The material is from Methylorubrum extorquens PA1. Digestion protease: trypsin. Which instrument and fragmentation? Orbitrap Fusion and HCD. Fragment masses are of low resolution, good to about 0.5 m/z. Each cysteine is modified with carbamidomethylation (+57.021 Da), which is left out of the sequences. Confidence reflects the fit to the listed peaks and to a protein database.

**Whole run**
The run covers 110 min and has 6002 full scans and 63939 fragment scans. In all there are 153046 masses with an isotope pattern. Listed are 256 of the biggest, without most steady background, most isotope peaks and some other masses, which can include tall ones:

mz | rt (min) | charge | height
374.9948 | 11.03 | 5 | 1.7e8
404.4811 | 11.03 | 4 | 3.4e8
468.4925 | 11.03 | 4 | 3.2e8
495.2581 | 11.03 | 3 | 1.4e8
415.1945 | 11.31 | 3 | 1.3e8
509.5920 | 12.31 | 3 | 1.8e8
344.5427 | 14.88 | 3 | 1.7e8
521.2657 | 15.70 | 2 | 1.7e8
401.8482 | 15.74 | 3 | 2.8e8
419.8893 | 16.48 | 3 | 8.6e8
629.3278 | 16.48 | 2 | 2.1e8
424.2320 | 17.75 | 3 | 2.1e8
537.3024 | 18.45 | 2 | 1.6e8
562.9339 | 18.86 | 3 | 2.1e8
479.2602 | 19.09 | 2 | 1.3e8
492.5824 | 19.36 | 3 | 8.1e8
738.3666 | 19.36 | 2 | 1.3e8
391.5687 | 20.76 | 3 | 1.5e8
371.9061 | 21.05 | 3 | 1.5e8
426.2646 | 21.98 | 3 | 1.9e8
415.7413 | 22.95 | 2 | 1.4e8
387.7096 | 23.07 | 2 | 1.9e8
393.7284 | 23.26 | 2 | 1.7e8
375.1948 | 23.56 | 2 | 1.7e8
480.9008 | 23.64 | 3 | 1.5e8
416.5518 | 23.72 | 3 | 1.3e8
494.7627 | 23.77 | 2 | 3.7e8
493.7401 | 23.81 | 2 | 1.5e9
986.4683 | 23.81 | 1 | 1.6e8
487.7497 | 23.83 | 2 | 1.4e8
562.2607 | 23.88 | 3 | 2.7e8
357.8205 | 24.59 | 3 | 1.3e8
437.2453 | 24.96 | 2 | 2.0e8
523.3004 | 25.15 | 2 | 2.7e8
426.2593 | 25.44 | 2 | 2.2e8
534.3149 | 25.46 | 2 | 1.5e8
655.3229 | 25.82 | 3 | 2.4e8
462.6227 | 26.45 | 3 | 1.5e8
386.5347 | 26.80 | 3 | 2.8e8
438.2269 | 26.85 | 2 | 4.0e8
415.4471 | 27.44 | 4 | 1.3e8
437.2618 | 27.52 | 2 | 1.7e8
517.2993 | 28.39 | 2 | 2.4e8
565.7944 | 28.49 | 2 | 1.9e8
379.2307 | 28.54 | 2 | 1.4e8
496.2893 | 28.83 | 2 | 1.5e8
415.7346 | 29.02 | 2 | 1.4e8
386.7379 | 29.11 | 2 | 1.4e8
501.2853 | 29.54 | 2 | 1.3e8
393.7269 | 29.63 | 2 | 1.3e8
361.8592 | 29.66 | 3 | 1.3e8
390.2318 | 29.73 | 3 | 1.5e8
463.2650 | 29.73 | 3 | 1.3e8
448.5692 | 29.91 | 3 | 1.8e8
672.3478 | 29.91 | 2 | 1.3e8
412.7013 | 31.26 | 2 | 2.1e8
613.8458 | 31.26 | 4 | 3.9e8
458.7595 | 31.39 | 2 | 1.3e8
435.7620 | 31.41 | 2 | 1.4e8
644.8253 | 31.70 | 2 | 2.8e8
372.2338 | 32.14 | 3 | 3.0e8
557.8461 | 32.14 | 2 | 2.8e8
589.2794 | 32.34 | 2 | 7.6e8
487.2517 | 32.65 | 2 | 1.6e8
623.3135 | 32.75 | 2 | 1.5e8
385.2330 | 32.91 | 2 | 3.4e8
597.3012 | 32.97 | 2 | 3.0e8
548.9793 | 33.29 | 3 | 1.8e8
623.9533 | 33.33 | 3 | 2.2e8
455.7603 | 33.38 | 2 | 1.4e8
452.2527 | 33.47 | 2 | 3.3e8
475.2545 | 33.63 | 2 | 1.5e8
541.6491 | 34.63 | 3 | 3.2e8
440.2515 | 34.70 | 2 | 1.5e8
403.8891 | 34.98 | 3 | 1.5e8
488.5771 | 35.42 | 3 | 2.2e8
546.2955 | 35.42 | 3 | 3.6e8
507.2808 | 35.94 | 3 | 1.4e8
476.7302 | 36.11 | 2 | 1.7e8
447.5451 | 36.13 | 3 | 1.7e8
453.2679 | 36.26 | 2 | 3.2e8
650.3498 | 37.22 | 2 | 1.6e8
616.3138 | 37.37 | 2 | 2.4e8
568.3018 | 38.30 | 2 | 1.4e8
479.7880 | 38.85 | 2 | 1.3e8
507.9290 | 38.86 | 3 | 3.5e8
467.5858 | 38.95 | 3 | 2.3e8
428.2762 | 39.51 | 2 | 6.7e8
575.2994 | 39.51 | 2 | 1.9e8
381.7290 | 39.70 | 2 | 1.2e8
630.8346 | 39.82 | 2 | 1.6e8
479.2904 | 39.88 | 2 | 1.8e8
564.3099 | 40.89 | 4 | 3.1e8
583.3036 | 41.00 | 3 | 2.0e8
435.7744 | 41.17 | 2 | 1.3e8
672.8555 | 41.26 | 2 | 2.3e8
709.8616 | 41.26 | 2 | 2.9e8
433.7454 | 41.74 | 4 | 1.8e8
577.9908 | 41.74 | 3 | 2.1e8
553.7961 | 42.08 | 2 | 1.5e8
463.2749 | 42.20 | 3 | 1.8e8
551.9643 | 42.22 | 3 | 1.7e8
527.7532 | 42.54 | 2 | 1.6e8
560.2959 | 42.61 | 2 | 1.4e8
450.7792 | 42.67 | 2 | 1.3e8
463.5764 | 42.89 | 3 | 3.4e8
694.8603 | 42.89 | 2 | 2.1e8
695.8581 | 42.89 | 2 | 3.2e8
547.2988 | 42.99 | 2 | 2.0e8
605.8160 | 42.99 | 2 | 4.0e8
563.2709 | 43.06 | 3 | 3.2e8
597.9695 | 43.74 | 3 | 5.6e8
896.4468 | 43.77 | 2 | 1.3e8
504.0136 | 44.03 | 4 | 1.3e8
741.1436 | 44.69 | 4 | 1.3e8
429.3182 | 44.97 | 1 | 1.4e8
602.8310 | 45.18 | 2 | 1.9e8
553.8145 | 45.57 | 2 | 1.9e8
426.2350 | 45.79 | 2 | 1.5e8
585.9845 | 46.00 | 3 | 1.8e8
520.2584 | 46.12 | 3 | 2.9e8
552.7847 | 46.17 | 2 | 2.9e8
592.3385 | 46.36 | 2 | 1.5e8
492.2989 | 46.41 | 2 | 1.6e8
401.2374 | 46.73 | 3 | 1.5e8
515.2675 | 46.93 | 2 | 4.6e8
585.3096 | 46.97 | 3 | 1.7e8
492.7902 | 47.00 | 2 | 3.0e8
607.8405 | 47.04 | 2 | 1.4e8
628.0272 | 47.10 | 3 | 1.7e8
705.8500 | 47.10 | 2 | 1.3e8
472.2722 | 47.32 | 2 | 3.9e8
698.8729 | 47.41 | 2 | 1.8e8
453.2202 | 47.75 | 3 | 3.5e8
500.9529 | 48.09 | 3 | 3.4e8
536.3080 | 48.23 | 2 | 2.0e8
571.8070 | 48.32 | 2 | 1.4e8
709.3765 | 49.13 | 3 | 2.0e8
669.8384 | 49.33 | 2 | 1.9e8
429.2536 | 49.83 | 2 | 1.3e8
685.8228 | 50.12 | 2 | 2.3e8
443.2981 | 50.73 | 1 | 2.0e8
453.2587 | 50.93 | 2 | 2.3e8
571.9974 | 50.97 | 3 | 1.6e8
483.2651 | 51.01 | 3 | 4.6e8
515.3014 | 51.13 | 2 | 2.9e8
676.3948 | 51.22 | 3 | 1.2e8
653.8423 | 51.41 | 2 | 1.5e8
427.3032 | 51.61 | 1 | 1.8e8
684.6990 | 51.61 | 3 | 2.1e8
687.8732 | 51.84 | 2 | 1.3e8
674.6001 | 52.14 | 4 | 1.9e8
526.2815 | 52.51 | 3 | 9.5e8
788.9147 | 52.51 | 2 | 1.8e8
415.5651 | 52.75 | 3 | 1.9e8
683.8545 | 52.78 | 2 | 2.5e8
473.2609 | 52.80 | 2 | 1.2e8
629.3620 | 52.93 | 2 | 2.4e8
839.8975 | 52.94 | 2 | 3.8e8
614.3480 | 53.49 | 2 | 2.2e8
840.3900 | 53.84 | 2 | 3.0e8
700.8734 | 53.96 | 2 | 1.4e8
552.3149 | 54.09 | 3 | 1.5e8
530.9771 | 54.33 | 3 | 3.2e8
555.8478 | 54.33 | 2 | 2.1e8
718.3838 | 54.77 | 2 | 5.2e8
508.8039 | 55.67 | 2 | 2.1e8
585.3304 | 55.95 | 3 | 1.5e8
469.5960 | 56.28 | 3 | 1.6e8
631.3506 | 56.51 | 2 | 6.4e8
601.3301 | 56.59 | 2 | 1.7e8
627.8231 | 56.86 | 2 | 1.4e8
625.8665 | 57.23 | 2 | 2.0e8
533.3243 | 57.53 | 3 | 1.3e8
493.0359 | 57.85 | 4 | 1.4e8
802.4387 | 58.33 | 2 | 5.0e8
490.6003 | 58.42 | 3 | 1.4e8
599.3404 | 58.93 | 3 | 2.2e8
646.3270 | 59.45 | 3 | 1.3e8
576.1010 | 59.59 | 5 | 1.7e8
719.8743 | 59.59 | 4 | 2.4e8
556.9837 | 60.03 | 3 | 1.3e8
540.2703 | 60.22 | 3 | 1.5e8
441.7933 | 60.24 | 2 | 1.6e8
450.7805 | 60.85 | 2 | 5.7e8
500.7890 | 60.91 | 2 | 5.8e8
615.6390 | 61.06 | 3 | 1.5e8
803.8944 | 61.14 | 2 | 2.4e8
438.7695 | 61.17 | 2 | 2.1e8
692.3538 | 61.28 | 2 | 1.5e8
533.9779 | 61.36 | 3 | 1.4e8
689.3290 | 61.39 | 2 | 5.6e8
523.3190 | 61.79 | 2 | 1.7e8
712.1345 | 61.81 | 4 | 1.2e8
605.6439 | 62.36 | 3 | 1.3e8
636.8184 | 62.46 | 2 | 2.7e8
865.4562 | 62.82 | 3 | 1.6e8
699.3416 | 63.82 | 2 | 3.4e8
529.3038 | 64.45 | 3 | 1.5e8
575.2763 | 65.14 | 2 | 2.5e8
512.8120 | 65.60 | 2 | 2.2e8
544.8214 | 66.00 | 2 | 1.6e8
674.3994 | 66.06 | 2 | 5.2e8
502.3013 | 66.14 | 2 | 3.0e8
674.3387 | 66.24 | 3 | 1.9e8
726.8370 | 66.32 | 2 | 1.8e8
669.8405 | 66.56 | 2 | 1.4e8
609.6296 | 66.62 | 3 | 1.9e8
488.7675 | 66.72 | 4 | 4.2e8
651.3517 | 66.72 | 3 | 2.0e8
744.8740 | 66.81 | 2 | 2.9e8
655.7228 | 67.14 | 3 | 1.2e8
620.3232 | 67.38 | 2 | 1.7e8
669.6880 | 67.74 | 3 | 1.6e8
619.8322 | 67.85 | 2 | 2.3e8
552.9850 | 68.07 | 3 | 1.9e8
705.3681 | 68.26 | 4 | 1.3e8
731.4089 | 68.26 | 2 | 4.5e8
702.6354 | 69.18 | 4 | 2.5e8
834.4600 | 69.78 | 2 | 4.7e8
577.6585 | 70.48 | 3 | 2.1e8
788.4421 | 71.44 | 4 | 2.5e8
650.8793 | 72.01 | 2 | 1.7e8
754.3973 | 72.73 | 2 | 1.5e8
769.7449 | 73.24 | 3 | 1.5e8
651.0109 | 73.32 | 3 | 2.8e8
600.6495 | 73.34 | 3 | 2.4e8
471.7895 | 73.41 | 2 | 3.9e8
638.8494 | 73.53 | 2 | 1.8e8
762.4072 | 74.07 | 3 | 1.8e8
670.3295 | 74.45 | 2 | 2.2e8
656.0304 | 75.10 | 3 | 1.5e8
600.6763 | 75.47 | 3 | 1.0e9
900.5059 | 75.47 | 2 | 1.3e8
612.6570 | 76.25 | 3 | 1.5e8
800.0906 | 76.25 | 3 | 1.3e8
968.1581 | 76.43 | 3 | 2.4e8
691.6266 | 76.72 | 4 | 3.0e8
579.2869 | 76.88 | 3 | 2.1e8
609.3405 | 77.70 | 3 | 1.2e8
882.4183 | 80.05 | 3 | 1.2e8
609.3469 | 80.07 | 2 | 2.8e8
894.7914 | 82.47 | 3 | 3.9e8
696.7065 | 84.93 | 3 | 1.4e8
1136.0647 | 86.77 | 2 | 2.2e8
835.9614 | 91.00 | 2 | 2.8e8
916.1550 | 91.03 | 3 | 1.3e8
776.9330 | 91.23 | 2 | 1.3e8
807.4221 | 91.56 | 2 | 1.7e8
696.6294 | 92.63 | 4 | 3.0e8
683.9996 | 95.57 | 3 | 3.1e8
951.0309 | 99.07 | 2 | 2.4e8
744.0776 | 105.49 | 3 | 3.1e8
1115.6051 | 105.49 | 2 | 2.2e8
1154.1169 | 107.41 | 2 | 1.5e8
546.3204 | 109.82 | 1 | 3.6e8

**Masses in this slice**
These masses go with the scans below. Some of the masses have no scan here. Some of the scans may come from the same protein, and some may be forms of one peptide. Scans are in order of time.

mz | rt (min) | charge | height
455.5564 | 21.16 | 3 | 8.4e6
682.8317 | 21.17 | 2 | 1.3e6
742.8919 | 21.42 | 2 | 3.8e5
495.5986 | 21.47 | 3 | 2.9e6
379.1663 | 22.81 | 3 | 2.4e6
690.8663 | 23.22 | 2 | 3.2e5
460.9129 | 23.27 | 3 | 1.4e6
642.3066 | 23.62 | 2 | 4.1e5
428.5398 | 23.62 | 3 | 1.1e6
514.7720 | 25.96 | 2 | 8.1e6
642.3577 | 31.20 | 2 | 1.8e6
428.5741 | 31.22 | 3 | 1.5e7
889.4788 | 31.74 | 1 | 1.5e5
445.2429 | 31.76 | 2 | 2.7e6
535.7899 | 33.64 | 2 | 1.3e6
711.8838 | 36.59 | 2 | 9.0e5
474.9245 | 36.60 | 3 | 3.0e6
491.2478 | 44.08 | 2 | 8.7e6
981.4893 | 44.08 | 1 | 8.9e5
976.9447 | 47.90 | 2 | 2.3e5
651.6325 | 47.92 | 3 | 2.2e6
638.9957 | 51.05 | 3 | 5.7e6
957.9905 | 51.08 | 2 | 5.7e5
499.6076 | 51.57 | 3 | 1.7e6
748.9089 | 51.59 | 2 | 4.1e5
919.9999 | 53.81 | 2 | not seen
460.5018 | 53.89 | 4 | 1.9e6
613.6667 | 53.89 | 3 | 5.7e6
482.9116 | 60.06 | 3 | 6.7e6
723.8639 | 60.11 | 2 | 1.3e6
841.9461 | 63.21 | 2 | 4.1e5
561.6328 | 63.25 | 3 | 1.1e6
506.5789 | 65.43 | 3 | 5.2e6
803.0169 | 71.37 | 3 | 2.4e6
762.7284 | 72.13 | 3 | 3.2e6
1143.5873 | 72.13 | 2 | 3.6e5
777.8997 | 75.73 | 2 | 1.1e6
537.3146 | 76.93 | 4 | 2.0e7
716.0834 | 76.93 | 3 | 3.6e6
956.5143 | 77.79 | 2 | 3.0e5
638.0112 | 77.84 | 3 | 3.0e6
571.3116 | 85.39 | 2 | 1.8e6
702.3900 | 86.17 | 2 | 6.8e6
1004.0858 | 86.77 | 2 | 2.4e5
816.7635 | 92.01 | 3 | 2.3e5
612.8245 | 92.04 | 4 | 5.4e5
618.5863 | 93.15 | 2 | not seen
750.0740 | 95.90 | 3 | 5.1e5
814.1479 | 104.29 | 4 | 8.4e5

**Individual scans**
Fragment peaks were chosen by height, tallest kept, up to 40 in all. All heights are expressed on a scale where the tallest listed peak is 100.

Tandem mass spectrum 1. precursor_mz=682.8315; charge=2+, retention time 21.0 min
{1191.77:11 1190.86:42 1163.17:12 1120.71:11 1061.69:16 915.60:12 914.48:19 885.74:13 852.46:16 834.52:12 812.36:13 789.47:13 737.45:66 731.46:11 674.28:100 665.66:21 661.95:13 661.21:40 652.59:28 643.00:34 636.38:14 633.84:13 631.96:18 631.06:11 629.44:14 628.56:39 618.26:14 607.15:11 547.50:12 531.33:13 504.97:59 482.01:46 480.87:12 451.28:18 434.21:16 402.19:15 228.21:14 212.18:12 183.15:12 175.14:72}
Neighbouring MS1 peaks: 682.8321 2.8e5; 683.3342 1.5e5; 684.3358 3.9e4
Proposed peptide: INERDTGQFER (confidence 99%)
Fragment ions:
* 175.14 = y1
* 228.21 = b2
* 434.21 = y3-17
* 451.28 = y3
* 504.97 = y8(2+)
* 531.33 = b9(2+)
* 628.56 = b5
* 629.44 = b5 isotope
* 636.38 = y5
* 674.28 = p-18(2+)
* 737.45 = y6
* 834.52 = y7-18
* 852.46 = y7
* 914.48 = b8
* 915.60 = b8 isotope
* 1061.69 = b9

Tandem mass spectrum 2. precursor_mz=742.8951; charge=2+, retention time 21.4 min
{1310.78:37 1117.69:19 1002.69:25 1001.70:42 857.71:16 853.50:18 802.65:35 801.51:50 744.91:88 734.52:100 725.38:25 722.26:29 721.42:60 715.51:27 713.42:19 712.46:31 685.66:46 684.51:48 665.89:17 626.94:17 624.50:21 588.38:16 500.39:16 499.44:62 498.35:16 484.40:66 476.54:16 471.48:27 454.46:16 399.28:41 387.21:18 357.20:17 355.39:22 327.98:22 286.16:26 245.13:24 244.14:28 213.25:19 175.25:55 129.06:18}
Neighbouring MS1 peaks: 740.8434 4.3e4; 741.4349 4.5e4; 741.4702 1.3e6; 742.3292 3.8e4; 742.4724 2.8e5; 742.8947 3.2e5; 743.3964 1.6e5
Proposed peptide: VLRDAEGPNGTTVR (confidence 90%)
Fragment ions:
* 175.25 = y1
* 213.25 = b2
* 476.54 = y4
* 484.40 = b4
* 684.51 = b6
* 801.51 = y8
* 1001.70 = y10
* 1002.69 = y10 isotope
* 1310.78 = b13

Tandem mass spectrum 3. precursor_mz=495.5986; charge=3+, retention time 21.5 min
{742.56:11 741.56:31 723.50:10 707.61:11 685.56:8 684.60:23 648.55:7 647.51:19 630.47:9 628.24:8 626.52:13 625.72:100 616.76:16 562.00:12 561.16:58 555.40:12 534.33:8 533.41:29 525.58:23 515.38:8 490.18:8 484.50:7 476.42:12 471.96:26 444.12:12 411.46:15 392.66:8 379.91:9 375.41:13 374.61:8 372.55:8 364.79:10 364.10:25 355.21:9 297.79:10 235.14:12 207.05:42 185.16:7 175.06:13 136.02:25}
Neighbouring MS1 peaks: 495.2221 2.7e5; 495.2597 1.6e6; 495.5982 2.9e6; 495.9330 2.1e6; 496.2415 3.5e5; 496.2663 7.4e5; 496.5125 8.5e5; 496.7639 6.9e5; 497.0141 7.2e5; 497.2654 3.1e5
Proposed peptide: VLRDAEGPNGTTVR (confidence 99%)
Fragment ions:
* 375.41 = y3
* 476.42 = y4
* 484.50 = b4
* 515.38 = y5-18
* 533.41 = y5
* 534.33 = y5 isotope
* 555.40 = b5
* 630.47 = y6-17
* 647.51 = y6
* 648.55 = y6 isotope
* 684.60 = b6 or y13-18(2+)
* 723.50 = b7-18
* 741.56 = b7
* 742.56 = b7 isotope

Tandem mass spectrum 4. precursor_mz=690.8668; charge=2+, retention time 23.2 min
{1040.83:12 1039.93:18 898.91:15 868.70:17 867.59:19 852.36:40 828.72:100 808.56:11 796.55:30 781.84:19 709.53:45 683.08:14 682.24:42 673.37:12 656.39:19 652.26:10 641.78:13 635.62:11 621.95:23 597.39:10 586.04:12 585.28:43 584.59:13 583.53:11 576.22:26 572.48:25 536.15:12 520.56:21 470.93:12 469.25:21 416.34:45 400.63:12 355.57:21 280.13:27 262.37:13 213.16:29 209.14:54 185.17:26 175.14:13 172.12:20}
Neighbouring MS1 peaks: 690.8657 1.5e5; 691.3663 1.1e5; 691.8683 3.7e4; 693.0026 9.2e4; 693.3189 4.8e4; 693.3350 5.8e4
Proposed peptide: VLETASAHGVSPGR (confidence 99%)
Fragment ions:
* 175.14 = y1
* 185.17 = a2
* 213.16 = b2
* 355.57 = y7(2+)
* 416.34 = y4
* 520.56 = y11(2+)
* 572.48 = y6
* 583.53 = b6-18
* 585.28 = y12(2+)
* 682.24 = p-18(2+)
* 709.53 = y7
* 867.59 = y9

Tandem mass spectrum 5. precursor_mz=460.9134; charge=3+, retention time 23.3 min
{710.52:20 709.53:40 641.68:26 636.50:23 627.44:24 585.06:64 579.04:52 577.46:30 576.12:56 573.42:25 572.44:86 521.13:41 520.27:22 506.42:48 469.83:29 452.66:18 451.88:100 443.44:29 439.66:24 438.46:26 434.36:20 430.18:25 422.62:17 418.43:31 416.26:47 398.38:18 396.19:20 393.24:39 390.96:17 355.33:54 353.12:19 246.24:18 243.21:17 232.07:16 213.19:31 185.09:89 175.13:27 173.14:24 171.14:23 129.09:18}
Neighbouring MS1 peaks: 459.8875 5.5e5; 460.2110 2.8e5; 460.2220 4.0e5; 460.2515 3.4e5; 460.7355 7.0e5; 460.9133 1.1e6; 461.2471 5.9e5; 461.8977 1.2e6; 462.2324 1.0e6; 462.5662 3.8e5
Same neutral mass as scan 4, in a different charge state and at about the same time. Recurring here: that scan's b2, y1, y4, y6, y7, y7(2+), y11(2+) and y12(2+).
Proposed peptide: VLETASAHGVSPGR (confidence 99%)
Fragment ions:
* 175.13 = y1
* 185.09 = a2
* 213.19 = b2
* 232.07 = y2
* 355.33 = y7(2+)
* 390.96 = y8(2+)
* 398.38 = y4-18
* 416.26 = y4
* 443.44 = b4
* 469.83 = y10(2+)
* 520.27 = y11(2+)
* 572.44 = y6
* 573.42 = y6 isotope
* 585.06 = y12(2+)
* 641.68 = y13(2+)
* 709.53 = y7
* 710.52 = y7 isotope

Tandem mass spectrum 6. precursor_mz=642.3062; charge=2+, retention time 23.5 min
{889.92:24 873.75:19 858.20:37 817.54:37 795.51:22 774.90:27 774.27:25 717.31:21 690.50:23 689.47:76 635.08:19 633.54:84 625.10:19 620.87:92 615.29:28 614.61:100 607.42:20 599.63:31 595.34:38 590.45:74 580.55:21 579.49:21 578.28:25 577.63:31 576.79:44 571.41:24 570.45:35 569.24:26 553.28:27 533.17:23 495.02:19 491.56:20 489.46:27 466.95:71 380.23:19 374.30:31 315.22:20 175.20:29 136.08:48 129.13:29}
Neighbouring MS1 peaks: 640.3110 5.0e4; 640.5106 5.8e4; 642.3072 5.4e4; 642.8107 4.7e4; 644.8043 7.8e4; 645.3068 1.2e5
Proposed peptide: MGYDKVTDQAR (confidence 99%)
Fragment ions:
* 136.08 = Imm-Y
* 175.20 = y1
* 374.30 = y3
* 466.95 = y8(2+)
* 489.46 = y4
* 576.79 = y10(2+)
* 578.28 = b5-17
* 590.45 = y5
* 595.34 = b5
* 633.54 = p-18(2+)
* 689.47 = y6
* 690.50 = y6 isotope
* 795.51 = b7
* 817.54 = y7

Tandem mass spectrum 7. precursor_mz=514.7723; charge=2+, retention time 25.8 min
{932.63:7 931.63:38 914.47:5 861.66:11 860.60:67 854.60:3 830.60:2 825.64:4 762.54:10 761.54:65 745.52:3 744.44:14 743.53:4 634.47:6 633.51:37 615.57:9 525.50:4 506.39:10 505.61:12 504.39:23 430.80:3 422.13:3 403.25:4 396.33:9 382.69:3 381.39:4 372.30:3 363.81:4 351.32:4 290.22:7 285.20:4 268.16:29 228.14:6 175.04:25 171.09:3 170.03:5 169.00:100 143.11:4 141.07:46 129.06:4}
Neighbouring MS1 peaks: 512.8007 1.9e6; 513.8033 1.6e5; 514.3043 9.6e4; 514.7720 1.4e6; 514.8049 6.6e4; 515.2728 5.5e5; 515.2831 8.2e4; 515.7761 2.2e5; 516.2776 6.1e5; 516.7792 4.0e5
Proposed peptide: PAVQETIDR (confidence 99%)
Fragment ions:
* 141.07 = a2
* 169.00 = b2
* 175.04 = y1
* 268.16 = b3
* 290.22 = y2
* 381.39 = y6(2+)
* 396.33 = b4
* 403.25 = y3
* 430.80 = y7(2+)
* 504.39 = y4
* 525.50 = b5
* 633.51 = y5
* 634.47 = y5 isotope
* 743.53 = y6-18
* 744.44 = y6-17
* 745.52 = y6-17 isotope
* 761.54 = y6
* 762.54 = y6 isotope
* 854.60 = b8
* 860.60 = y7
* 861.66 = y7 isotope
* 914.47 = y8-17
* 931.63 = y8
* 932.63 = y8 isotope

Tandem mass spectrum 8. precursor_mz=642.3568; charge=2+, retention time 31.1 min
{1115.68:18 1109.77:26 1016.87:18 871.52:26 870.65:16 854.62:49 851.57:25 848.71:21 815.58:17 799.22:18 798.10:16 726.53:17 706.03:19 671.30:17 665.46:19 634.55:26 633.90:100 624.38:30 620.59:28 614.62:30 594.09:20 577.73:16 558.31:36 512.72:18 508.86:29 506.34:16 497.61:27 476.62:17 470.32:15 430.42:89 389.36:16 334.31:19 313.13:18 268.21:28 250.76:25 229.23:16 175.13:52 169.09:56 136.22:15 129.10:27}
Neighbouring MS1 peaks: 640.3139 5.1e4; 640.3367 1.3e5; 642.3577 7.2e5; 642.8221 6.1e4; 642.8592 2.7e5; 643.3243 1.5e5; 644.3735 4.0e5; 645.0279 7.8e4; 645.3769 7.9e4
Against scan 7, the neutral mass is about 255.17 Da heavier. Shared peaks include that scan's b2, b3, b8 and y1. Shifted by that mass, divided by the ion's charge: that scan's y6(2+) to 508.86 (y8(2+) here), y7 to 1115.68 (y9 here), y7(2+) to 558.31 (y9(2+) here).
Proposed peptide: PAVQETIDRVR (confidence 98%)
Fragment ions:
* 169.09 = b2
* 175.13 = y1
* 268.21 = b3
* 430.42 = y3
* 508.86 = y8(2+)
* 558.31 = y9(2+)
* 594.09 = y10(2+)
* 854.62 = b8
* 871.52 = y7-17
* 1109.77 = b10
* 1115.68 = y9

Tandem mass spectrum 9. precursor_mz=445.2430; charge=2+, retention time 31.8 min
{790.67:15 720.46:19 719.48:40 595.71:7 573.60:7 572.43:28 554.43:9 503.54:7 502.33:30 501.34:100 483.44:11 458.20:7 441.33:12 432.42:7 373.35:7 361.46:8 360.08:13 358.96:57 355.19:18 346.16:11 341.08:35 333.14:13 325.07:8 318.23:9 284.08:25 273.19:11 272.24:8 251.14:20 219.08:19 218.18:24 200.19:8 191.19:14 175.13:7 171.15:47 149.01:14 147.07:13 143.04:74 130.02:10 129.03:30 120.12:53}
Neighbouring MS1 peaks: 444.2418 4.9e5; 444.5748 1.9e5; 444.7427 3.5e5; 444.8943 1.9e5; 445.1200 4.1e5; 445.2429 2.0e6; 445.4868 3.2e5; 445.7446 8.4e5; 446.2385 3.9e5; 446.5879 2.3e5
Proposed peptide: VAFAPADAK (confidence 99%)
Fragment ions:
* 120.12 = Imm-F
* 129.03 = y1-18
* 143.04 = a2
* 147.07 = y1
* 171.15 = b2
* 200.19 = y2-18
* 218.18 = y2
* 251.14 = y5(2+)
* 318.23 = b3
* 333.14 = y3
* 458.20 = a5
* 501.34 = y5
* 502.33 = y5 isotope
* 554.43 = y6-18
* 572.43 = y6
* 573.60 = y6 isotope
* 719.48 = y7
* 720.46 = y7 isotope
* 790.67 = y8

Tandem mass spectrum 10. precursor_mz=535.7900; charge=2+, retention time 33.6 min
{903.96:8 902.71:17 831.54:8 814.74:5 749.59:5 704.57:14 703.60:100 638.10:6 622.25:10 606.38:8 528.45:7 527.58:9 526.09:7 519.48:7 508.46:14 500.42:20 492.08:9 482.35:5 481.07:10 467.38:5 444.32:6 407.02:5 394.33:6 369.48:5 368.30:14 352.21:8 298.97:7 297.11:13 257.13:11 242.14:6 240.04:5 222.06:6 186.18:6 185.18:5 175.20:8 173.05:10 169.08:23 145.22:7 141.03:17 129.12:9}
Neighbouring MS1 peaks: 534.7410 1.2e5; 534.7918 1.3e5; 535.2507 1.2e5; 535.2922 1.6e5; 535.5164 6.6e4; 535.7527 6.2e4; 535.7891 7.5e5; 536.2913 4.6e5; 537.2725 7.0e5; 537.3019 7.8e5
Proposed peptide: APAQPNAFVR (confidence 99%)
Fragment ions:
* 141.03 = a2
* 169.08 = b2
* 175.20 = y1
* 222.06 = b3-18
* 240.04 = b3
* 257.13 = y2-17
* 352.21 = y6(2+)
* 368.30 = b4
* 369.48 = b4 isotope
* 500.42 = y9(2+)
* 606.38 = y5
* 703.60 = y6
* 704.57 = y6 isotope
* 831.54 = y7
* 902.71 = y8

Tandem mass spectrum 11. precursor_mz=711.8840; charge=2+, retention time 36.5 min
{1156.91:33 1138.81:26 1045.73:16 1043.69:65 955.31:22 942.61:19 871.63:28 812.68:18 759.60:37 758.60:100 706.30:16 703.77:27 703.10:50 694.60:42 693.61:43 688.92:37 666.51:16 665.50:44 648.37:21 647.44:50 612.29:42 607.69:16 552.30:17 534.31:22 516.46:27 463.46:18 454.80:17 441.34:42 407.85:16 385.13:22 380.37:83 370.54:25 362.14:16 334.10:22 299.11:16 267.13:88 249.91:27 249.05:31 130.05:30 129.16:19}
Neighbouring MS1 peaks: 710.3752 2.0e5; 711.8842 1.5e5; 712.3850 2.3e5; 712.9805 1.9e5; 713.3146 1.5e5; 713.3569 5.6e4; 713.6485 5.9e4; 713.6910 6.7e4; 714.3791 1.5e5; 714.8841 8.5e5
Proposed peptide: EHLTAIPQTDAVK (confidence 99%)
Fragment ions:
* 129.16 = y1-18
* 267.13 = b2
* 362.14 = b3-18
* 380.37 = b3
* 463.46 = b4-18
* 516.46 = y5-17
* 534.31 = b5-18
* 552.30 = b5
* 647.44 = y12(2+) or b6-18
* 665.50 = b6
* 666.51 = b6 isotope
* 703.10 = p-18(2+)
* 758.60 = y7
* 759.60 = y7 isotope
* 871.63 = y8
* 942.61 = y9
* 1043.69 = y10
* 1138.81 = y11-18
* 1156.91 = y11

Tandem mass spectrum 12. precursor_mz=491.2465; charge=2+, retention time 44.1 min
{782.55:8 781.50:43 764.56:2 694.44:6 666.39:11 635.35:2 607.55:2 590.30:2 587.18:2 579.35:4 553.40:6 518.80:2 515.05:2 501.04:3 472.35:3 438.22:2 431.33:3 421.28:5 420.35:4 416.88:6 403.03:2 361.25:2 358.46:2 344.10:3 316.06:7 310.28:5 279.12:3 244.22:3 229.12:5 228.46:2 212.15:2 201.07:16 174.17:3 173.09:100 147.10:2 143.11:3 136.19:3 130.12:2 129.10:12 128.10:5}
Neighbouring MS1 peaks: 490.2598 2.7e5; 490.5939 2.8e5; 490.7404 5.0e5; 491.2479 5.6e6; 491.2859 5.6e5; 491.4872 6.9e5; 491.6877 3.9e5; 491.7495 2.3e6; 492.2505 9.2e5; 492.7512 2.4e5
Proposed peptide: SIDLDQYK (confidence 99%)
Fragment ions:
* 129.10 = y1-18
* 136.19 = Imm-Y
* 147.10 = y1
* 173.09 = a2
* 201.07 = b2
* 310.28 = y2
* 316.06 = b3
* 420.35 = y3-18
* 421.28 = y3-17
* 438.22 = y3
* 553.40 = y4
* 666.39 = y5
* 781.50 = y6
* 782.55 = y6 isotope

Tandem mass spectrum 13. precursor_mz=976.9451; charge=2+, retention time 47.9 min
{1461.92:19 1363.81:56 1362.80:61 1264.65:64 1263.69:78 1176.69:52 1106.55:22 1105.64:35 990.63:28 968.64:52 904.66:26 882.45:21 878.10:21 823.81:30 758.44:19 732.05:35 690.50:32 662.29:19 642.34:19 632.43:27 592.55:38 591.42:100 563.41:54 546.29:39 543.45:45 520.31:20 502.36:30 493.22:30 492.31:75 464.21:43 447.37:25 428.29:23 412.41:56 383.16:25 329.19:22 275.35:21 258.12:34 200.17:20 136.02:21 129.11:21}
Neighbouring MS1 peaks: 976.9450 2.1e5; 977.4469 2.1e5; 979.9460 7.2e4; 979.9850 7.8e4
Proposed peptide: AGAEYVVSADSSCLMHQK (confidence 99%)
Fragment ions:
* 129.11 = b2
* 200.17 = b3
* 275.35 = y2
* 329.19 = b4
* 412.41 = y3
* 492.31 = b5
* 493.22 = b5 isotope
* 543.45 = y4
* 563.41 = a6
* 591.42 = b6
* 592.55 = b6 isotope
* 632.43 = y11(2+)
* 690.50 = b7
* 990.63 = y8
* 1105.64 = y9
* 1106.55 = y9 isotope
* 1176.69 = y10
* 1263.69 = y11
* 1264.65 = y11 isotope
* 1362.80 = y12
* 1363.81 = y12 isotope
* 1461.92 = y13

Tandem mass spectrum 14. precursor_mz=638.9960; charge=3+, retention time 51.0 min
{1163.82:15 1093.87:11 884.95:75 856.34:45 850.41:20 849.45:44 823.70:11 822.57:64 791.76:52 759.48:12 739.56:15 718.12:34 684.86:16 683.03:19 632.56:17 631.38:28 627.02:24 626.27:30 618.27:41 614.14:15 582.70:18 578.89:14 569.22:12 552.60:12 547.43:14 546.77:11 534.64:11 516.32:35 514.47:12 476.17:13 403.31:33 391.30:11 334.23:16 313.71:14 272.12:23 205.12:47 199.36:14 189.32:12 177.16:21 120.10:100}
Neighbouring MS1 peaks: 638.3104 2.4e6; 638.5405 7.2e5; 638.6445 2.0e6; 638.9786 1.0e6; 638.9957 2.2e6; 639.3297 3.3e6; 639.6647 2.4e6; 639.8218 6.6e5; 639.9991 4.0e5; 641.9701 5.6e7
Proposed peptide: FGEFAEAAAAKPVPQEPR (confidence 99%)
Fragment ions:
* 120.10 = Imm-F
* 177.16 = a2
* 205.12 = b2
* 272.12 = y2
* 313.71 = y5(2+)
* 334.23 = b3
* 476.17 = y8(2+)
* 546.77 = y10(2+)
* 582.70 = y11(2+)
* 618.27 = y12(2+)
* 626.27 = y5
* 684.86 = b14-18(2+)
* 718.12 = y14(2+)
* 791.76 = y15(2+)
* 822.57 = y7 or b16(2+)
* 856.34 = y16(2+)
* 884.95 = y17(2+)
* 1163.82 = y11

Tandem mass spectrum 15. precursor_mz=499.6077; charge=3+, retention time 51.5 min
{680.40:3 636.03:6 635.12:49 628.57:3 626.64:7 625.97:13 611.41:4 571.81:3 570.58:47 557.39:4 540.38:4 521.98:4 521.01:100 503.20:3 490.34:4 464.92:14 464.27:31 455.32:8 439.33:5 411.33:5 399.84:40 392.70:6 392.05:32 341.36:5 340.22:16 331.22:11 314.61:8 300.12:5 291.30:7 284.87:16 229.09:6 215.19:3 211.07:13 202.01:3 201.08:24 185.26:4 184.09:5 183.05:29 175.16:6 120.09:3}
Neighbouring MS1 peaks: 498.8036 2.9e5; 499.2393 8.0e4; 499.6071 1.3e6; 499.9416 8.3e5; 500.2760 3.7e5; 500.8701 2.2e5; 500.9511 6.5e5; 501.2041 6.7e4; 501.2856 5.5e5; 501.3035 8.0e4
Proposed peptide: EVEVLEGIAPERR (confidence 99%)
Fragment ions:
* 175.16 = y1
* 201.08 = a2
* 211.07 = b2-18
* 229.09 = b2
* 314.61 = y5(2+)
* 331.22 = y2
* 340.22 = b3-18
* 399.84 = y7(2+)
* 439.33 = b4-18
* 455.32 = y8-18(2+)
* 464.27 = y8(2+)
* 521.01 = y9(2+)
* 540.38 = y4-17
* 557.39 = y4
* 570.58 = y10(2+)
* 611.41 = y5-17
* 625.97 = y11-18(2+)
* 628.57 = y5
* 635.12 = y11(2+)

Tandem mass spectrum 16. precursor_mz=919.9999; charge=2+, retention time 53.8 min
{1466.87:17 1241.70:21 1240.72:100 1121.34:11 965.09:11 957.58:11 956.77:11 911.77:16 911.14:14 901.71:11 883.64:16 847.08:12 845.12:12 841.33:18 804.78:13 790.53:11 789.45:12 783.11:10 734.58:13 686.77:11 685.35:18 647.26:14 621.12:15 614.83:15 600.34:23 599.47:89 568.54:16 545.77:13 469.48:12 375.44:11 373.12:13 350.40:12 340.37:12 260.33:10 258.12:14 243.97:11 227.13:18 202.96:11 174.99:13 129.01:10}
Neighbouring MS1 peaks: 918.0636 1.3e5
Proposed peptide: RKGPESLDEIDPEILK (confidence 90%)
Fragment ions:
* 260.33 = y2
* 568.54 = b5
* 599.47 = y5
* 600.34 = y5 isotope
* 621.12 = b11(2+)
* 847.08 = b15(2+)
* 883.64 = b8
* 911.14 = p-18(2+)
* 956.77 = y8
* 1240.72 = b11
* 1241.70 = b11 isotope
* 1466.87 = b13

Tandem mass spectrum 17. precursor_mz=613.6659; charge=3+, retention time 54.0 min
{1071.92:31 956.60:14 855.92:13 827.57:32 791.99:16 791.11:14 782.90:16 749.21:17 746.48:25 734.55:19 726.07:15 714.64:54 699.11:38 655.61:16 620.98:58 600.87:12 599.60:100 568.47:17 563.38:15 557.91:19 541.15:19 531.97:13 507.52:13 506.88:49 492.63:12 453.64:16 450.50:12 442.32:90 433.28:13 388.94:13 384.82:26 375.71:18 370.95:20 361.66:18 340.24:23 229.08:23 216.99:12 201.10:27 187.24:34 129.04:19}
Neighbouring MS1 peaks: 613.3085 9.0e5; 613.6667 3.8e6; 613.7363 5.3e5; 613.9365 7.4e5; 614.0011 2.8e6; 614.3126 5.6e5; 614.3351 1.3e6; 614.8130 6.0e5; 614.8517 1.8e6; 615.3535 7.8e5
The same neutral mass as scan 16, at another charge and at about the same time. Shared peaks include that scan's b5, b11(2+), y5 and y8.
Proposed peptide: RKGPESLDEIDPEILK (confidence 99%)
Fragment ions:
* 187.24 = y3(2+)
* 384.82 = b7(2+)
* 442.32 = b8(2+)
* 506.88 = b9(2+)
* 563.38 = b10(2+)
* 568.47 = b5
* 599.60 = y5
* 620.98 = b11(2+)
* 655.61 = b6
* 714.64 = y6
* 827.57 = y7
* 956.60 = y8
* 1071.92 = y9

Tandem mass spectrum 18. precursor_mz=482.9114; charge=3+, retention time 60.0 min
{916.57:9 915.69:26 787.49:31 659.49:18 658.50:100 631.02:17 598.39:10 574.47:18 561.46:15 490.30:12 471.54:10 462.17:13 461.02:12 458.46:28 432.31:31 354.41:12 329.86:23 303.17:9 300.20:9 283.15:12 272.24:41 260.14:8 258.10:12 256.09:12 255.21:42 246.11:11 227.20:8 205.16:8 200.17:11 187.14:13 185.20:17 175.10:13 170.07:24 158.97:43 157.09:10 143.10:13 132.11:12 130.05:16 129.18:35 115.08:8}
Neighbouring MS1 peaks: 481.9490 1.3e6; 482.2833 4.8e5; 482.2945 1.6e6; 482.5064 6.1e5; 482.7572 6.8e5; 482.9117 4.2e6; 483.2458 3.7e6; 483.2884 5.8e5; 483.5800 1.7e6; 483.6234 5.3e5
Proposed peptide: WLTMKEPEWAR (confidence 99%)
Fragment ions:
* 158.97 = Imm-W
* 175.10 = y1
* 246.11 = y2
* 272.24 = a2
* 300.20 = b2
* 329.86 = y5(2+)
* 432.31 = y3
* 458.46 = y7(2+)
* 561.46 = y4
* 574.47 = y9(2+)
* 631.02 = y10(2+)
* 658.50 = y5
* 659.49 = y5 isotope
* 787.49 = y6
* 915.69 = y7
* 916.57 = y7 isotope

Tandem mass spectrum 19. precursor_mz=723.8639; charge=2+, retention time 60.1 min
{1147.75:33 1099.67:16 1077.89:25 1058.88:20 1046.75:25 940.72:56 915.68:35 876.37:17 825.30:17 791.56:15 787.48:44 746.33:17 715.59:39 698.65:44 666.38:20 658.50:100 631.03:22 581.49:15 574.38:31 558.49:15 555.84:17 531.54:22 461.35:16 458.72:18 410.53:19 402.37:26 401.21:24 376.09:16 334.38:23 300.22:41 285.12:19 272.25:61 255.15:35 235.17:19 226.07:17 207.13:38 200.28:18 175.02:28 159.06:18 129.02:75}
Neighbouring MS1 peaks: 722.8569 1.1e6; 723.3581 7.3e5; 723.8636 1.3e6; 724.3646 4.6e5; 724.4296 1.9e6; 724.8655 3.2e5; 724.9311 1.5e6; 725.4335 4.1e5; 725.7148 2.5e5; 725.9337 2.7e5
Same neutral mass as scan 18, in a different charge state and at about the same time. The peaks in common include scan 18's b2, y1, y5, y6, y7, y7(2+), y9(2+) and y10(2+).
Proposed peptide: WLTMKEPEWAR (confidence 99%)
Fragment ions:
* 175.02 = y1
* 272.25 = a2
* 300.22 = b2
* 401.21 = b3
* 458.72 = y7(2+)
* 574.38 = y9(2+)
* 631.03 = y10(2+)
* 658.50 = y5
* 787.48 = y6
* 915.68 = y7
* 1046.75 = y8
* 1147.75 = y9

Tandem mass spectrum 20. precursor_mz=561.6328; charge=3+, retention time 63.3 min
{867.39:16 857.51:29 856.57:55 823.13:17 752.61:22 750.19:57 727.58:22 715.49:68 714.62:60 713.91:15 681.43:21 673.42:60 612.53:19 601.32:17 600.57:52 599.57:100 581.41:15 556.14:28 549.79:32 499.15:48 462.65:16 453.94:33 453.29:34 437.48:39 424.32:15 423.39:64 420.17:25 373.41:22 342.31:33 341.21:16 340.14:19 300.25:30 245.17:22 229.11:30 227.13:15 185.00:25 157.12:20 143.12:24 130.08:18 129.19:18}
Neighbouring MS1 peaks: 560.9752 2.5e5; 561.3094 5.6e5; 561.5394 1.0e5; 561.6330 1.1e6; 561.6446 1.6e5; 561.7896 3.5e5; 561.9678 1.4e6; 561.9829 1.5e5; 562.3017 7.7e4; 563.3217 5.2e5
Proposed peptide: KGPESLDEIDPEILK (confidence 99%)
Fragment ions:
* 129.19 = y1-18
* 373.41 = y3
* 599.57 = y5
* 600.57 = y5 isotope
* 612.53 = b6
* 714.62 = y6
* 727.58 = b7
* 856.57 = b8
* 857.51 = b8 isotope

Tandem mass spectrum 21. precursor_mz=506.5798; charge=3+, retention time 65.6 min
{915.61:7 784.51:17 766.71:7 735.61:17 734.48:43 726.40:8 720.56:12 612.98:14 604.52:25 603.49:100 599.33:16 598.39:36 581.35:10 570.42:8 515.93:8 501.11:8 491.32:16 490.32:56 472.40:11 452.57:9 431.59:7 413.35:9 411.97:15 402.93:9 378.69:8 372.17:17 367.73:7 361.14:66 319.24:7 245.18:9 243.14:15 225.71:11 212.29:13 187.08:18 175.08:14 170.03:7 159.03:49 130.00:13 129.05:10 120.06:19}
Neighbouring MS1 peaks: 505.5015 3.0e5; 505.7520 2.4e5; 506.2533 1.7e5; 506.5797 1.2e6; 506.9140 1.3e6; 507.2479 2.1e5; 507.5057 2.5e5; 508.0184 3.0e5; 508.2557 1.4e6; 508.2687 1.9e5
Proposed peptide: KNEPEWMLEWR (confidence 99%)
Fragment ions:
* 159.03 = Imm-W
* 175.08 = y1
* 187.08 = b3(2+)
* 243.14 = b2
* 361.14 = y2
* 367.73 = y5(2+)
* 372.17 = b3
* 472.40 = y3-18
* 490.32 = y3
* 491.32 = y3 isotope
* 598.39 = b5
* 599.33 = b5 isotope
* 603.49 = y4
* 604.52 = y4 isotope
* 734.48 = y5
* 735.61 = y5 isotope
* 784.51 = b6
* 915.61 = b7

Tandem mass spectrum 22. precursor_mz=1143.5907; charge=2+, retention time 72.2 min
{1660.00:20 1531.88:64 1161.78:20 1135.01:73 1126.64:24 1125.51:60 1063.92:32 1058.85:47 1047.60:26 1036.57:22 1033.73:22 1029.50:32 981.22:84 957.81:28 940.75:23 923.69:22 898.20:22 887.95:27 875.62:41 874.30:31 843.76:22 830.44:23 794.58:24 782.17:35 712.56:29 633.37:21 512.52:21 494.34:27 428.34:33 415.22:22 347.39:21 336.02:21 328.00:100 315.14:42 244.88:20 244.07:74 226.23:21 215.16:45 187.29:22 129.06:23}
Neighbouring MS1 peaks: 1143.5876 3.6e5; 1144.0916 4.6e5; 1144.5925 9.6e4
Proposed peptide: TLIIADKGSYVSYLEGCTAPK (confidence 99%)
Fragment ions:
* 129.06 = y1-18
* 187.29 = a2
* 215.16 = b2
* 226.23 = y2-18
* 244.07 = y2
* 315.14 = y3
* 328.00 = b3
* 494.34 = b5-18
* 512.52 = b5
* 633.37 = y6
* 794.58 = b8-18
* 830.44 = y15(2+)
* 875.62 = y8
* 887.95 = y16(2+)
* 923.69 = y17(2+)
* 1036.57 = y19(2+)
* 1125.51 = y10
* 1126.64 = y10 isotope
* 1135.01 = p-18(2+)
* 1161.78 = b11
* 1531.88 = y14
* 1660.00 = y15

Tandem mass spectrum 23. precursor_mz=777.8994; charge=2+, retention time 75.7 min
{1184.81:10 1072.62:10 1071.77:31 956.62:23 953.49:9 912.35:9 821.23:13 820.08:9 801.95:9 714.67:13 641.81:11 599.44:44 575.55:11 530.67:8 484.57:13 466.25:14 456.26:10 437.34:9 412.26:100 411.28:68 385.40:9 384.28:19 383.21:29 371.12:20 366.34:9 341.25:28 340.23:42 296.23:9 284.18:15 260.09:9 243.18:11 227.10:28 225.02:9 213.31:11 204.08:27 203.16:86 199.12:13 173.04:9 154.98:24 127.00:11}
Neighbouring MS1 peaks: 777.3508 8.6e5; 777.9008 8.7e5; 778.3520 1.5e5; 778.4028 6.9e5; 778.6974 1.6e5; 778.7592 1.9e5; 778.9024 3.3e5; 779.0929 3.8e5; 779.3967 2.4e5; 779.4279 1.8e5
Relative to scan 17, the neutral mass is about 284.19 Da lighter. Shared peaks include that scan's y6 and y9. Shifted by that mass: that scan's b5 to 284.18 (b3 here), b6 to 371.12 (b4 here).
Proposed peptide: GPESLDEIDPEILK (confidence 99%)
Fragment ions:
* 154.98 = b2
* 260.09 = y2
* 284.18 = b3
* 371.12 = b4
* 456.26 = a5
* 466.25 = b5-18
* 484.57 = b5 or y4-18
* 599.44 = y5 or b6
* 714.67 = y6
* 956.62 = y8 or b9
* 1071.77 = y9
* 1072.62 = y9 isotope
* 1184.81 = y10

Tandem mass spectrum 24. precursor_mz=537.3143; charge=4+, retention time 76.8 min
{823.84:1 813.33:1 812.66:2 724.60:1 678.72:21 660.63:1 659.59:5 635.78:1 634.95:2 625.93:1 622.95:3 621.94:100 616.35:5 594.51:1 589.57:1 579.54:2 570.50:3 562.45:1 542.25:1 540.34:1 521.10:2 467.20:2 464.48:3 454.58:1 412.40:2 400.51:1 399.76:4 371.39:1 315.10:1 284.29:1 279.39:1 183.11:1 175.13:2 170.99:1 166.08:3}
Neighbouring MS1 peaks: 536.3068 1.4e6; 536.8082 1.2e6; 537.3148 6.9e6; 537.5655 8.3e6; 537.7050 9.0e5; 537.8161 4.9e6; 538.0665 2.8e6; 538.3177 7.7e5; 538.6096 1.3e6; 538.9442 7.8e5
Against scan 15, this peptide measures about 649.43 Da heavier. The peaks in common include scan 15's y7(2+), y8(2+) and y10(2+).
Proposed peptide: LGIPLREVEVLEGIAPERR (confidence 99%)
Fragment ions:
* 166.08 = y2(2+)
* 399.76 = y7(2+)
* 464.48 = y8(2+)
* 570.50 = y10(2+)
* 621.94 = y16(3+)
* 659.59 = y17(3+)
* 678.72 = y18(3+)

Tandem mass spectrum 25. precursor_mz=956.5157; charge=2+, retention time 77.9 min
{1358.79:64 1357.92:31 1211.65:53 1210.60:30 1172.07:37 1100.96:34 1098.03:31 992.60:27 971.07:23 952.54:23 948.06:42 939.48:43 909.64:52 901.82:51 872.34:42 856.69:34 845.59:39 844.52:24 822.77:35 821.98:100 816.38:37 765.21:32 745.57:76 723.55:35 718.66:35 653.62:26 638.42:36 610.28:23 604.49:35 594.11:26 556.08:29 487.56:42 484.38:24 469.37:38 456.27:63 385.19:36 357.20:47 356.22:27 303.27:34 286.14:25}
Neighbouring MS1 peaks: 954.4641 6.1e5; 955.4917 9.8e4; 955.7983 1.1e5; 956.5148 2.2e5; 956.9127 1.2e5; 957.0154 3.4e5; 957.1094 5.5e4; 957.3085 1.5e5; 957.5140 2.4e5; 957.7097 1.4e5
Proposed peptide: VAVDAVFDSVSVATTFRK (confidence 99%)
Fragment ions:
* 286.14 = y2-17
* 303.27 = y2
* 385.19 = b4
* 456.27 = b5
* 723.55 = y6
* 821.98 = y15(2+)
* 909.64 = y8
* 1210.60 = y11
* 1357.92 = y12

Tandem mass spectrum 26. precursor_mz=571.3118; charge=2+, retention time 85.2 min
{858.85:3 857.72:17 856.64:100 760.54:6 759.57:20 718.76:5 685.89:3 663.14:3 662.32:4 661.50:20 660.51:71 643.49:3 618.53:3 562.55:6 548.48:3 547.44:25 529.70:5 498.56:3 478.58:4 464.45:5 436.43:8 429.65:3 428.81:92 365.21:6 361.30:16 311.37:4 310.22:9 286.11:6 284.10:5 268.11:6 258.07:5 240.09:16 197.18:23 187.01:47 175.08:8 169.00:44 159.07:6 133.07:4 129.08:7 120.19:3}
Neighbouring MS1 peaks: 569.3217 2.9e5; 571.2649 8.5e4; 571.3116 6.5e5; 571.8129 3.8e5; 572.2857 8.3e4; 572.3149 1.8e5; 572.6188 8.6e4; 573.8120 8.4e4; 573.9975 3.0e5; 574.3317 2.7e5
Proposed peptide: EGVPVLWWR (confidence 99%)
Fragment ions:
* 169.00 = b2-18
* 175.08 = y1
* 187.01 = b2
* 268.11 = b3-18
* 286.11 = b3
* 361.30 = y2
* 365.21 = b4-18
* 428.81 = y6(2+)
* 464.45 = b5-18
* 478.58 = y7(2+)
* 547.44 = y3
* 548.48 = y3 isotope
* 562.55 = p-18(2+)
* 643.49 = y4-17
* 660.51 = y4
* 661.50 = y4 isotope
* 759.57 = y5
* 760.54 = y5 isotope
* 856.64 = y6
* 857.72 = y6 isotope

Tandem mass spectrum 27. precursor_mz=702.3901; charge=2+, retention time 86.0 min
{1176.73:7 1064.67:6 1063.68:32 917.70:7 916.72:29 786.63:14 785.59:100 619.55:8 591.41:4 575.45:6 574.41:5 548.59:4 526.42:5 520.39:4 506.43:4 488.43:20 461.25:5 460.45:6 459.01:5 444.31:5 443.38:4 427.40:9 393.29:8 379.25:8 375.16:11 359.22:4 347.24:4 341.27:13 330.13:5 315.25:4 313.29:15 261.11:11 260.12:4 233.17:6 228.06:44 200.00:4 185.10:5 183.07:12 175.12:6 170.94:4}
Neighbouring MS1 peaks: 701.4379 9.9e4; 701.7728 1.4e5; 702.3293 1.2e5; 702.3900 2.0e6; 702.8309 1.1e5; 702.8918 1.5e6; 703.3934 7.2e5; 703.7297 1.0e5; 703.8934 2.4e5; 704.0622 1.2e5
Proposed peptide: AGVIFMPISEAIR (confidence 99%)
Fragment ions:
* 175.12 = y1
* 228.06 = b3
* 313.29 = a4
* 341.27 = b4
* 359.22 = y3
* 393.29 = y7(2+)
* 459.01 = y8(2+)
* 460.45 = a5
* 488.43 = y4 or b5
* 575.45 = y5
* 591.41 = a6
* 619.55 = b6
* 785.59 = y7
* 786.63 = y7 isotope
* 916.72 = y8 or b9
* 1063.68 = y9
* 1064.67 = y9 isotope
* 1176.73 = y10

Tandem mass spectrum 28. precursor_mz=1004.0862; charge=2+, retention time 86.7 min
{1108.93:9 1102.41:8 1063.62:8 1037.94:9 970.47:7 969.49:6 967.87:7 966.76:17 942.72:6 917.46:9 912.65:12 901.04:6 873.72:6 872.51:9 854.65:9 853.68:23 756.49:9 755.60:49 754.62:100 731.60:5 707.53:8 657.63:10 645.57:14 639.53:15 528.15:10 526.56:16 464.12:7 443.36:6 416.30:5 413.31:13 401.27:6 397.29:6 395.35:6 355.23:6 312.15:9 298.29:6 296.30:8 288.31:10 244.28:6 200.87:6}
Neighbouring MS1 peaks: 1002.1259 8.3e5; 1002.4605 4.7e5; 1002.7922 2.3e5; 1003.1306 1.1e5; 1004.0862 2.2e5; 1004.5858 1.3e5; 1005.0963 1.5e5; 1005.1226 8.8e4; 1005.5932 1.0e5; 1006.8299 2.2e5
Proposed peptide: LTVETIQNAALVPNAAILR (confidence 99%)
Fragment ions:
* 288.31 = y2
* 296.30 = b3-18
* 401.27 = y3
* 443.36 = b4
* 526.56 = b5-18 or y5-17
* 639.53 = b6-18 or y6-18
* 657.63 = y6 or b6
* 754.62 = y7
* 755.60 = y7 isotope
* 853.68 = y8
* 854.65 = y8 isotope
* 942.72 = a9
* 966.76 = y9
* 967.87 = y9 isotope
* 970.47 = b9
* 1037.94 = y10
* 1108.93 = y11

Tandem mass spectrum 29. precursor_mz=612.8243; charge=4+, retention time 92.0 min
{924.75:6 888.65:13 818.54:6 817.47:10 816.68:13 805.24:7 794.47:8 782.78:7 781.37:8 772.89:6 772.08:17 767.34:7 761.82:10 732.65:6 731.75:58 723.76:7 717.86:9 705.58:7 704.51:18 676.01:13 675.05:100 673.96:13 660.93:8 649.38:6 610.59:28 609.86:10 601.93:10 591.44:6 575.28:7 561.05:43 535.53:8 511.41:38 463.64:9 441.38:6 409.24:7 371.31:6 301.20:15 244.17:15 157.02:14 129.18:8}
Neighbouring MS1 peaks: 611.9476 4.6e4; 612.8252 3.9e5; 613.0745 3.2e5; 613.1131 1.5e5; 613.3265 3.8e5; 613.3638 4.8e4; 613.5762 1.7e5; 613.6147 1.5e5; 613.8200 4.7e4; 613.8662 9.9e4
Proposed peptide: RDDNQLHAAVVELVALEDAEIK (confidence 90%)
Fragment ions:
* 129.18 = a1 or y1-18
* 244.17 = a2
* 371.31 = y3-18
* 511.41 = b9(2+)
* 561.05 = b10(2+)
* 575.28 = y5
* 610.59 = b11(2+)
* 675.05 = b12(2+)
* 704.51 = y6
* 705.58 = y6 isotope
* 731.75 = b13(2+)
* 772.08 = b14-18(2+)
* 781.37 = b14(2+)
* 816.68 = b15(2+)
* 888.65 = y8

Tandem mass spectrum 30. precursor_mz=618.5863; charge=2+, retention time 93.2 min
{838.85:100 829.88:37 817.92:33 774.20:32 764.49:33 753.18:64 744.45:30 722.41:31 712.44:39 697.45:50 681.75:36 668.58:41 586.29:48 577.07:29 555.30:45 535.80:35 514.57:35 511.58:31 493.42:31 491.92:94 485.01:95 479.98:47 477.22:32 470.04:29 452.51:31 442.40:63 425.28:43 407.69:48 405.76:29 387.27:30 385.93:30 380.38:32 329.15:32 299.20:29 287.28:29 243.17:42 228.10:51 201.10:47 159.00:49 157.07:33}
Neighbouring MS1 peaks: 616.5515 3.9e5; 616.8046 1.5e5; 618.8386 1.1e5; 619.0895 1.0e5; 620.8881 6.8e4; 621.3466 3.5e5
Proposed peptide: not identified

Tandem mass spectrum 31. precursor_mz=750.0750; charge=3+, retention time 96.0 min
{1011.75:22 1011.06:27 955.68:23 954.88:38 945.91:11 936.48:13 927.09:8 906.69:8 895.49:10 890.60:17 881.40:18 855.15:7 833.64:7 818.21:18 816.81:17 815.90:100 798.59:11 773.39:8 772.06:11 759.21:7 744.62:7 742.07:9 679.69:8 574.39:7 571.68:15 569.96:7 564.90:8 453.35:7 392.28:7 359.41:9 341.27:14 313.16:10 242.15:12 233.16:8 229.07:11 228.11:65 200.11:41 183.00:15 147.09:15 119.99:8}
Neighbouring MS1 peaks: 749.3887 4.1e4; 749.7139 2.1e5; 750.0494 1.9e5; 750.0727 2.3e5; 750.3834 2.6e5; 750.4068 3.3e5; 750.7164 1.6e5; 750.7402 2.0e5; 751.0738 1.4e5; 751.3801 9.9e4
Against scan 27, the neutral mass is about 844.44 Da heavier. The peaks in common include scan 27's b3 and b4. Moved by the same mass, divided by the ion's charge: scan 27's y7(2+) to 815.90 (y14(2+) here), y8(2+) to 881.40 (y15(2+) here).
Proposed peptide: AGVIFMPISEAIREYPDLVK (confidence 90%)
Fragment ions:
* 119.99 = Imm-F
* 147.09 = y1
* 200.11 = a3
* 228.11 = b3
* 341.27 = b4
* 359.41 = y3
* 815.90 = y14(2+)
* 881.40 = y15(2+)
* 936.48 = b17-18(2+)
* 954.88 = y16(2+)
* 1011.06 = y17(2+)

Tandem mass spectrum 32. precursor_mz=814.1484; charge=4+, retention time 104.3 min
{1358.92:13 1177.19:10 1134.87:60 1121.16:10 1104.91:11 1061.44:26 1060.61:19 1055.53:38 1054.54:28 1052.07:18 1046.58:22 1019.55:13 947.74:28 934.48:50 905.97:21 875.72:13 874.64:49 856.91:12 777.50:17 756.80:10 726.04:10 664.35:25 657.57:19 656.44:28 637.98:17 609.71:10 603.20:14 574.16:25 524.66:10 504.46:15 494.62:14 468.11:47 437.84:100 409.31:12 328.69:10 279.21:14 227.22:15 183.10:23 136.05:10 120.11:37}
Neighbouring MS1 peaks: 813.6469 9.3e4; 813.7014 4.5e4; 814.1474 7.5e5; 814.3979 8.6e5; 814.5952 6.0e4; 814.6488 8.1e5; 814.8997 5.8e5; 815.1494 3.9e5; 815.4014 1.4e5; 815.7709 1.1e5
Proposed peptide: HSATQMYDLVADIERYPEFLPLCESLR (confidence 99%)
Fragment ions:
* 120.11 = Imm-F
* 328.69 = b6(2+)
* 437.84 = y7(2+)
* 468.11 = b8(2+)
* 494.62 = y8(2+)
* 504.46 = y4
* 524.66 = b9(2+)
* 574.16 = b10(2+)
* 609.71 = b11(2+)
* 656.44 = b6
* 664.35 = y5
* 756.80 = b19(3+)
* 777.50 = y6
* 874.64 = y7
* 875.72 = y7 isotope
* 934.48 = b8
* 947.74 = b16(2+)
* 1054.54 = y17(2+)
* 1060.61 = b18(2+)
* 1134.87 = y9

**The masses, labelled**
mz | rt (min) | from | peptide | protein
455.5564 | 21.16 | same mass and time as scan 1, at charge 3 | INERDTGQFER | sufB
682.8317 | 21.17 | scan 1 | INERDTGQFER | sufB
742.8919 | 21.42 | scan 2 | VLRDAEGPNGTTVR | Type II toxin-antitoxin system RatA family toxin (A0AAX3W972)
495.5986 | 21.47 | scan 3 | VLRDAEGPNGTTVR | Type II toxin-antitoxin system RatA family toxin (A0AAX3W972)
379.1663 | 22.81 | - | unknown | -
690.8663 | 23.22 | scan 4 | VLETASAHGVSPGR | ftsA
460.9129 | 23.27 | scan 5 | VLETASAHGVSPGR | ftsA
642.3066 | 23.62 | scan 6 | MGYDKVTDQAR | Fe-S oxidoreductase (A0A1S1NNU6)
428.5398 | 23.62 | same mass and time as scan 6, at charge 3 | MGYDKVTDQAR | Fe-S oxidoreductase (A0A1S1NNU6)
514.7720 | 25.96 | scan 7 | PAVQETIDR | sufB
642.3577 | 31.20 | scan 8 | PAVQETIDRVR | sufB
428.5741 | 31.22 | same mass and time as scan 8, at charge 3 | PAVQETIDRVR | sufB
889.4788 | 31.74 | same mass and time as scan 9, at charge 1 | VAFAPADAK | Xanthine dehydrogenase family protein molybdopterin-binding subunit (A0AAX3WJ36)
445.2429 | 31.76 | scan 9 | VAFAPADAK | Xanthine dehydrogenase family protein molybdopterin-binding subunit (A0AAX3WJ36)
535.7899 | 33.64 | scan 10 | APAQPNAFVR | Xanthine dehydrogenase family protein molybdopterin-binding subunit (A0AAX3WJ36)
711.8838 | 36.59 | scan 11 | EHLTAIPQTDAVK | Fe-S oxidoreductase (A0A1S1NNU6)
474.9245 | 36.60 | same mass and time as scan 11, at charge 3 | EHLTAIPQTDAVK | Fe-S oxidoreductase (A0A1S1NNU6)
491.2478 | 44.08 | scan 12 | SIDLDQYK | sufB
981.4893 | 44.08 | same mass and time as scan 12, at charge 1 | SIDLDQYK | sufB
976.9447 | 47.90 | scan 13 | AGAEYVVSADSSCLMHQK | Fe-S oxidoreductase (A0A1S1NNU6)
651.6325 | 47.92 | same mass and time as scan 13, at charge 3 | AGAEYVVSADSSCLMHQK | Fe-S oxidoreductase (A0A1S1NNU6)
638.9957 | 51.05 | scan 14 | FGEFAEAAAAKPVPQEPR | Xanthine dehydrogenase family protein molybdopterin-binding subunit (A0AAX3WJ36)
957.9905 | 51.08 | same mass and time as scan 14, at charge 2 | FGEFAEAAAAKPVPQEPR | Xanthine dehydrogenase family protein molybdopterin-binding subunit (A0AAX3WJ36)
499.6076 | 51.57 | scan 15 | EVEVLEGIAPERR | sufB
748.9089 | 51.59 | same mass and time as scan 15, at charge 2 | EVEVLEGIAPERR | sufB
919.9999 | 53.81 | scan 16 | RKGPESLDEIDPEILK | sufB
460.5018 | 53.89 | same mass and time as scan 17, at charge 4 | RKGPESLDEIDPEILK | sufB
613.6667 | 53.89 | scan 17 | RKGPESLDEIDPEILK | sufB
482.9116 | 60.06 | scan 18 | WLTMKEPEWAR | sufB
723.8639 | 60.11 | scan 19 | WLTMKEPEWAR | sufB
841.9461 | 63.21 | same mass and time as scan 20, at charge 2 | KGPESLDEIDPEILK | sufB
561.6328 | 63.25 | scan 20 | KGPESLDEIDPEILK | sufB
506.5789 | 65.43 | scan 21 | KNEPEWMLEWR | sufB
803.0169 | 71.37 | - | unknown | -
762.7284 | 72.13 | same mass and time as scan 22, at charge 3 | TLIIADKGSYVSYLEGCTAPK | sufB
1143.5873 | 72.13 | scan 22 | TLIIADKGSYVSYLEGCTAPK | sufB
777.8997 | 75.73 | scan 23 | GPESLDEIDPEILK | sufB
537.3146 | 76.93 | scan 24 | LGIPLREVEVLEGIAPERR | sufB
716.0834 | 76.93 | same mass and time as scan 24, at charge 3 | LGIPLREVEVLEGIAPERR | sufB
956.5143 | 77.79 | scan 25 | VAVDAVFDSVSVATTFRK | sufB
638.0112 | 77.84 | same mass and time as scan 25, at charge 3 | VAVDAVFDSVSVATTFRK | sufB
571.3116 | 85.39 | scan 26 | EGVPVLWWR | Xanthine dehydrogenase family protein molybdopterin-binding subunit (A0AAX3WJ36)
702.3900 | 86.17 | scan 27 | AGVIFMPISEAIR | sufB
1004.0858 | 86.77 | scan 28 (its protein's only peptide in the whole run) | LTVETIQNAALVPNAAILR | RND efflux transporter, MFP subunit (A0A1P8QU75) (rests on one peptide)
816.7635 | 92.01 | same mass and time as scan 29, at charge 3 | RDDNQLHAAVVELVALEDAEIK | sufB
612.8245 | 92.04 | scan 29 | RDDNQLHAAVVELVALEDAEIK | sufB
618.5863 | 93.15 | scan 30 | unknown | -
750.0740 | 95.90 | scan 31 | AGVIFMPISEAIREYPDLVK | sufB
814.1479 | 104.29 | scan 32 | HSATQMYDLVADIERYPEFLPLCESLR | Type II toxin-antitoxin system RatA family toxin (A0AAX3W972)

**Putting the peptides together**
- Scans 1, 7, 8, 12, 15, 16, 17, 18, 19, 20, 21, 22, 23, 24, 25, 27, 29 and 31: 16 peptides of Fe-S cluster assembly protein SufB (sufB, A0AAX3WCG5, Methylorubrum extorquens). These scans cover residues 2-20, 48-58, 65-75, 94-109, 114-150, 155-174 and 220-273 of its 489 residues.
- Scans 2, 3 and 32: 2 peptides of Type II toxin-antitoxin system RatA family toxin (KEC54_15720, A0AAX3W972, Methylorubrum extorquens). These scans cover residues 12-52 of its 152 residues.
- Scans 6, 11 and 13: 3 peptides of Fe-S oxidoreductase (BK022_27145, A0A1S1NNU6, Methylorubrum extorquens). These scans cover residues 85-97 and 195-223 of its 247 residues.
- Scans 9, 10, 14 and 26: 4 peptides of Xanthine dehydrogenase family protein molybdopterin-binding subunit (KEC54_04570, A0AAX3WJ36, Methylorubrum extorquens). These scans cover residues 49-58, 99-107, 176-193 and 517-525 of its 731 residues.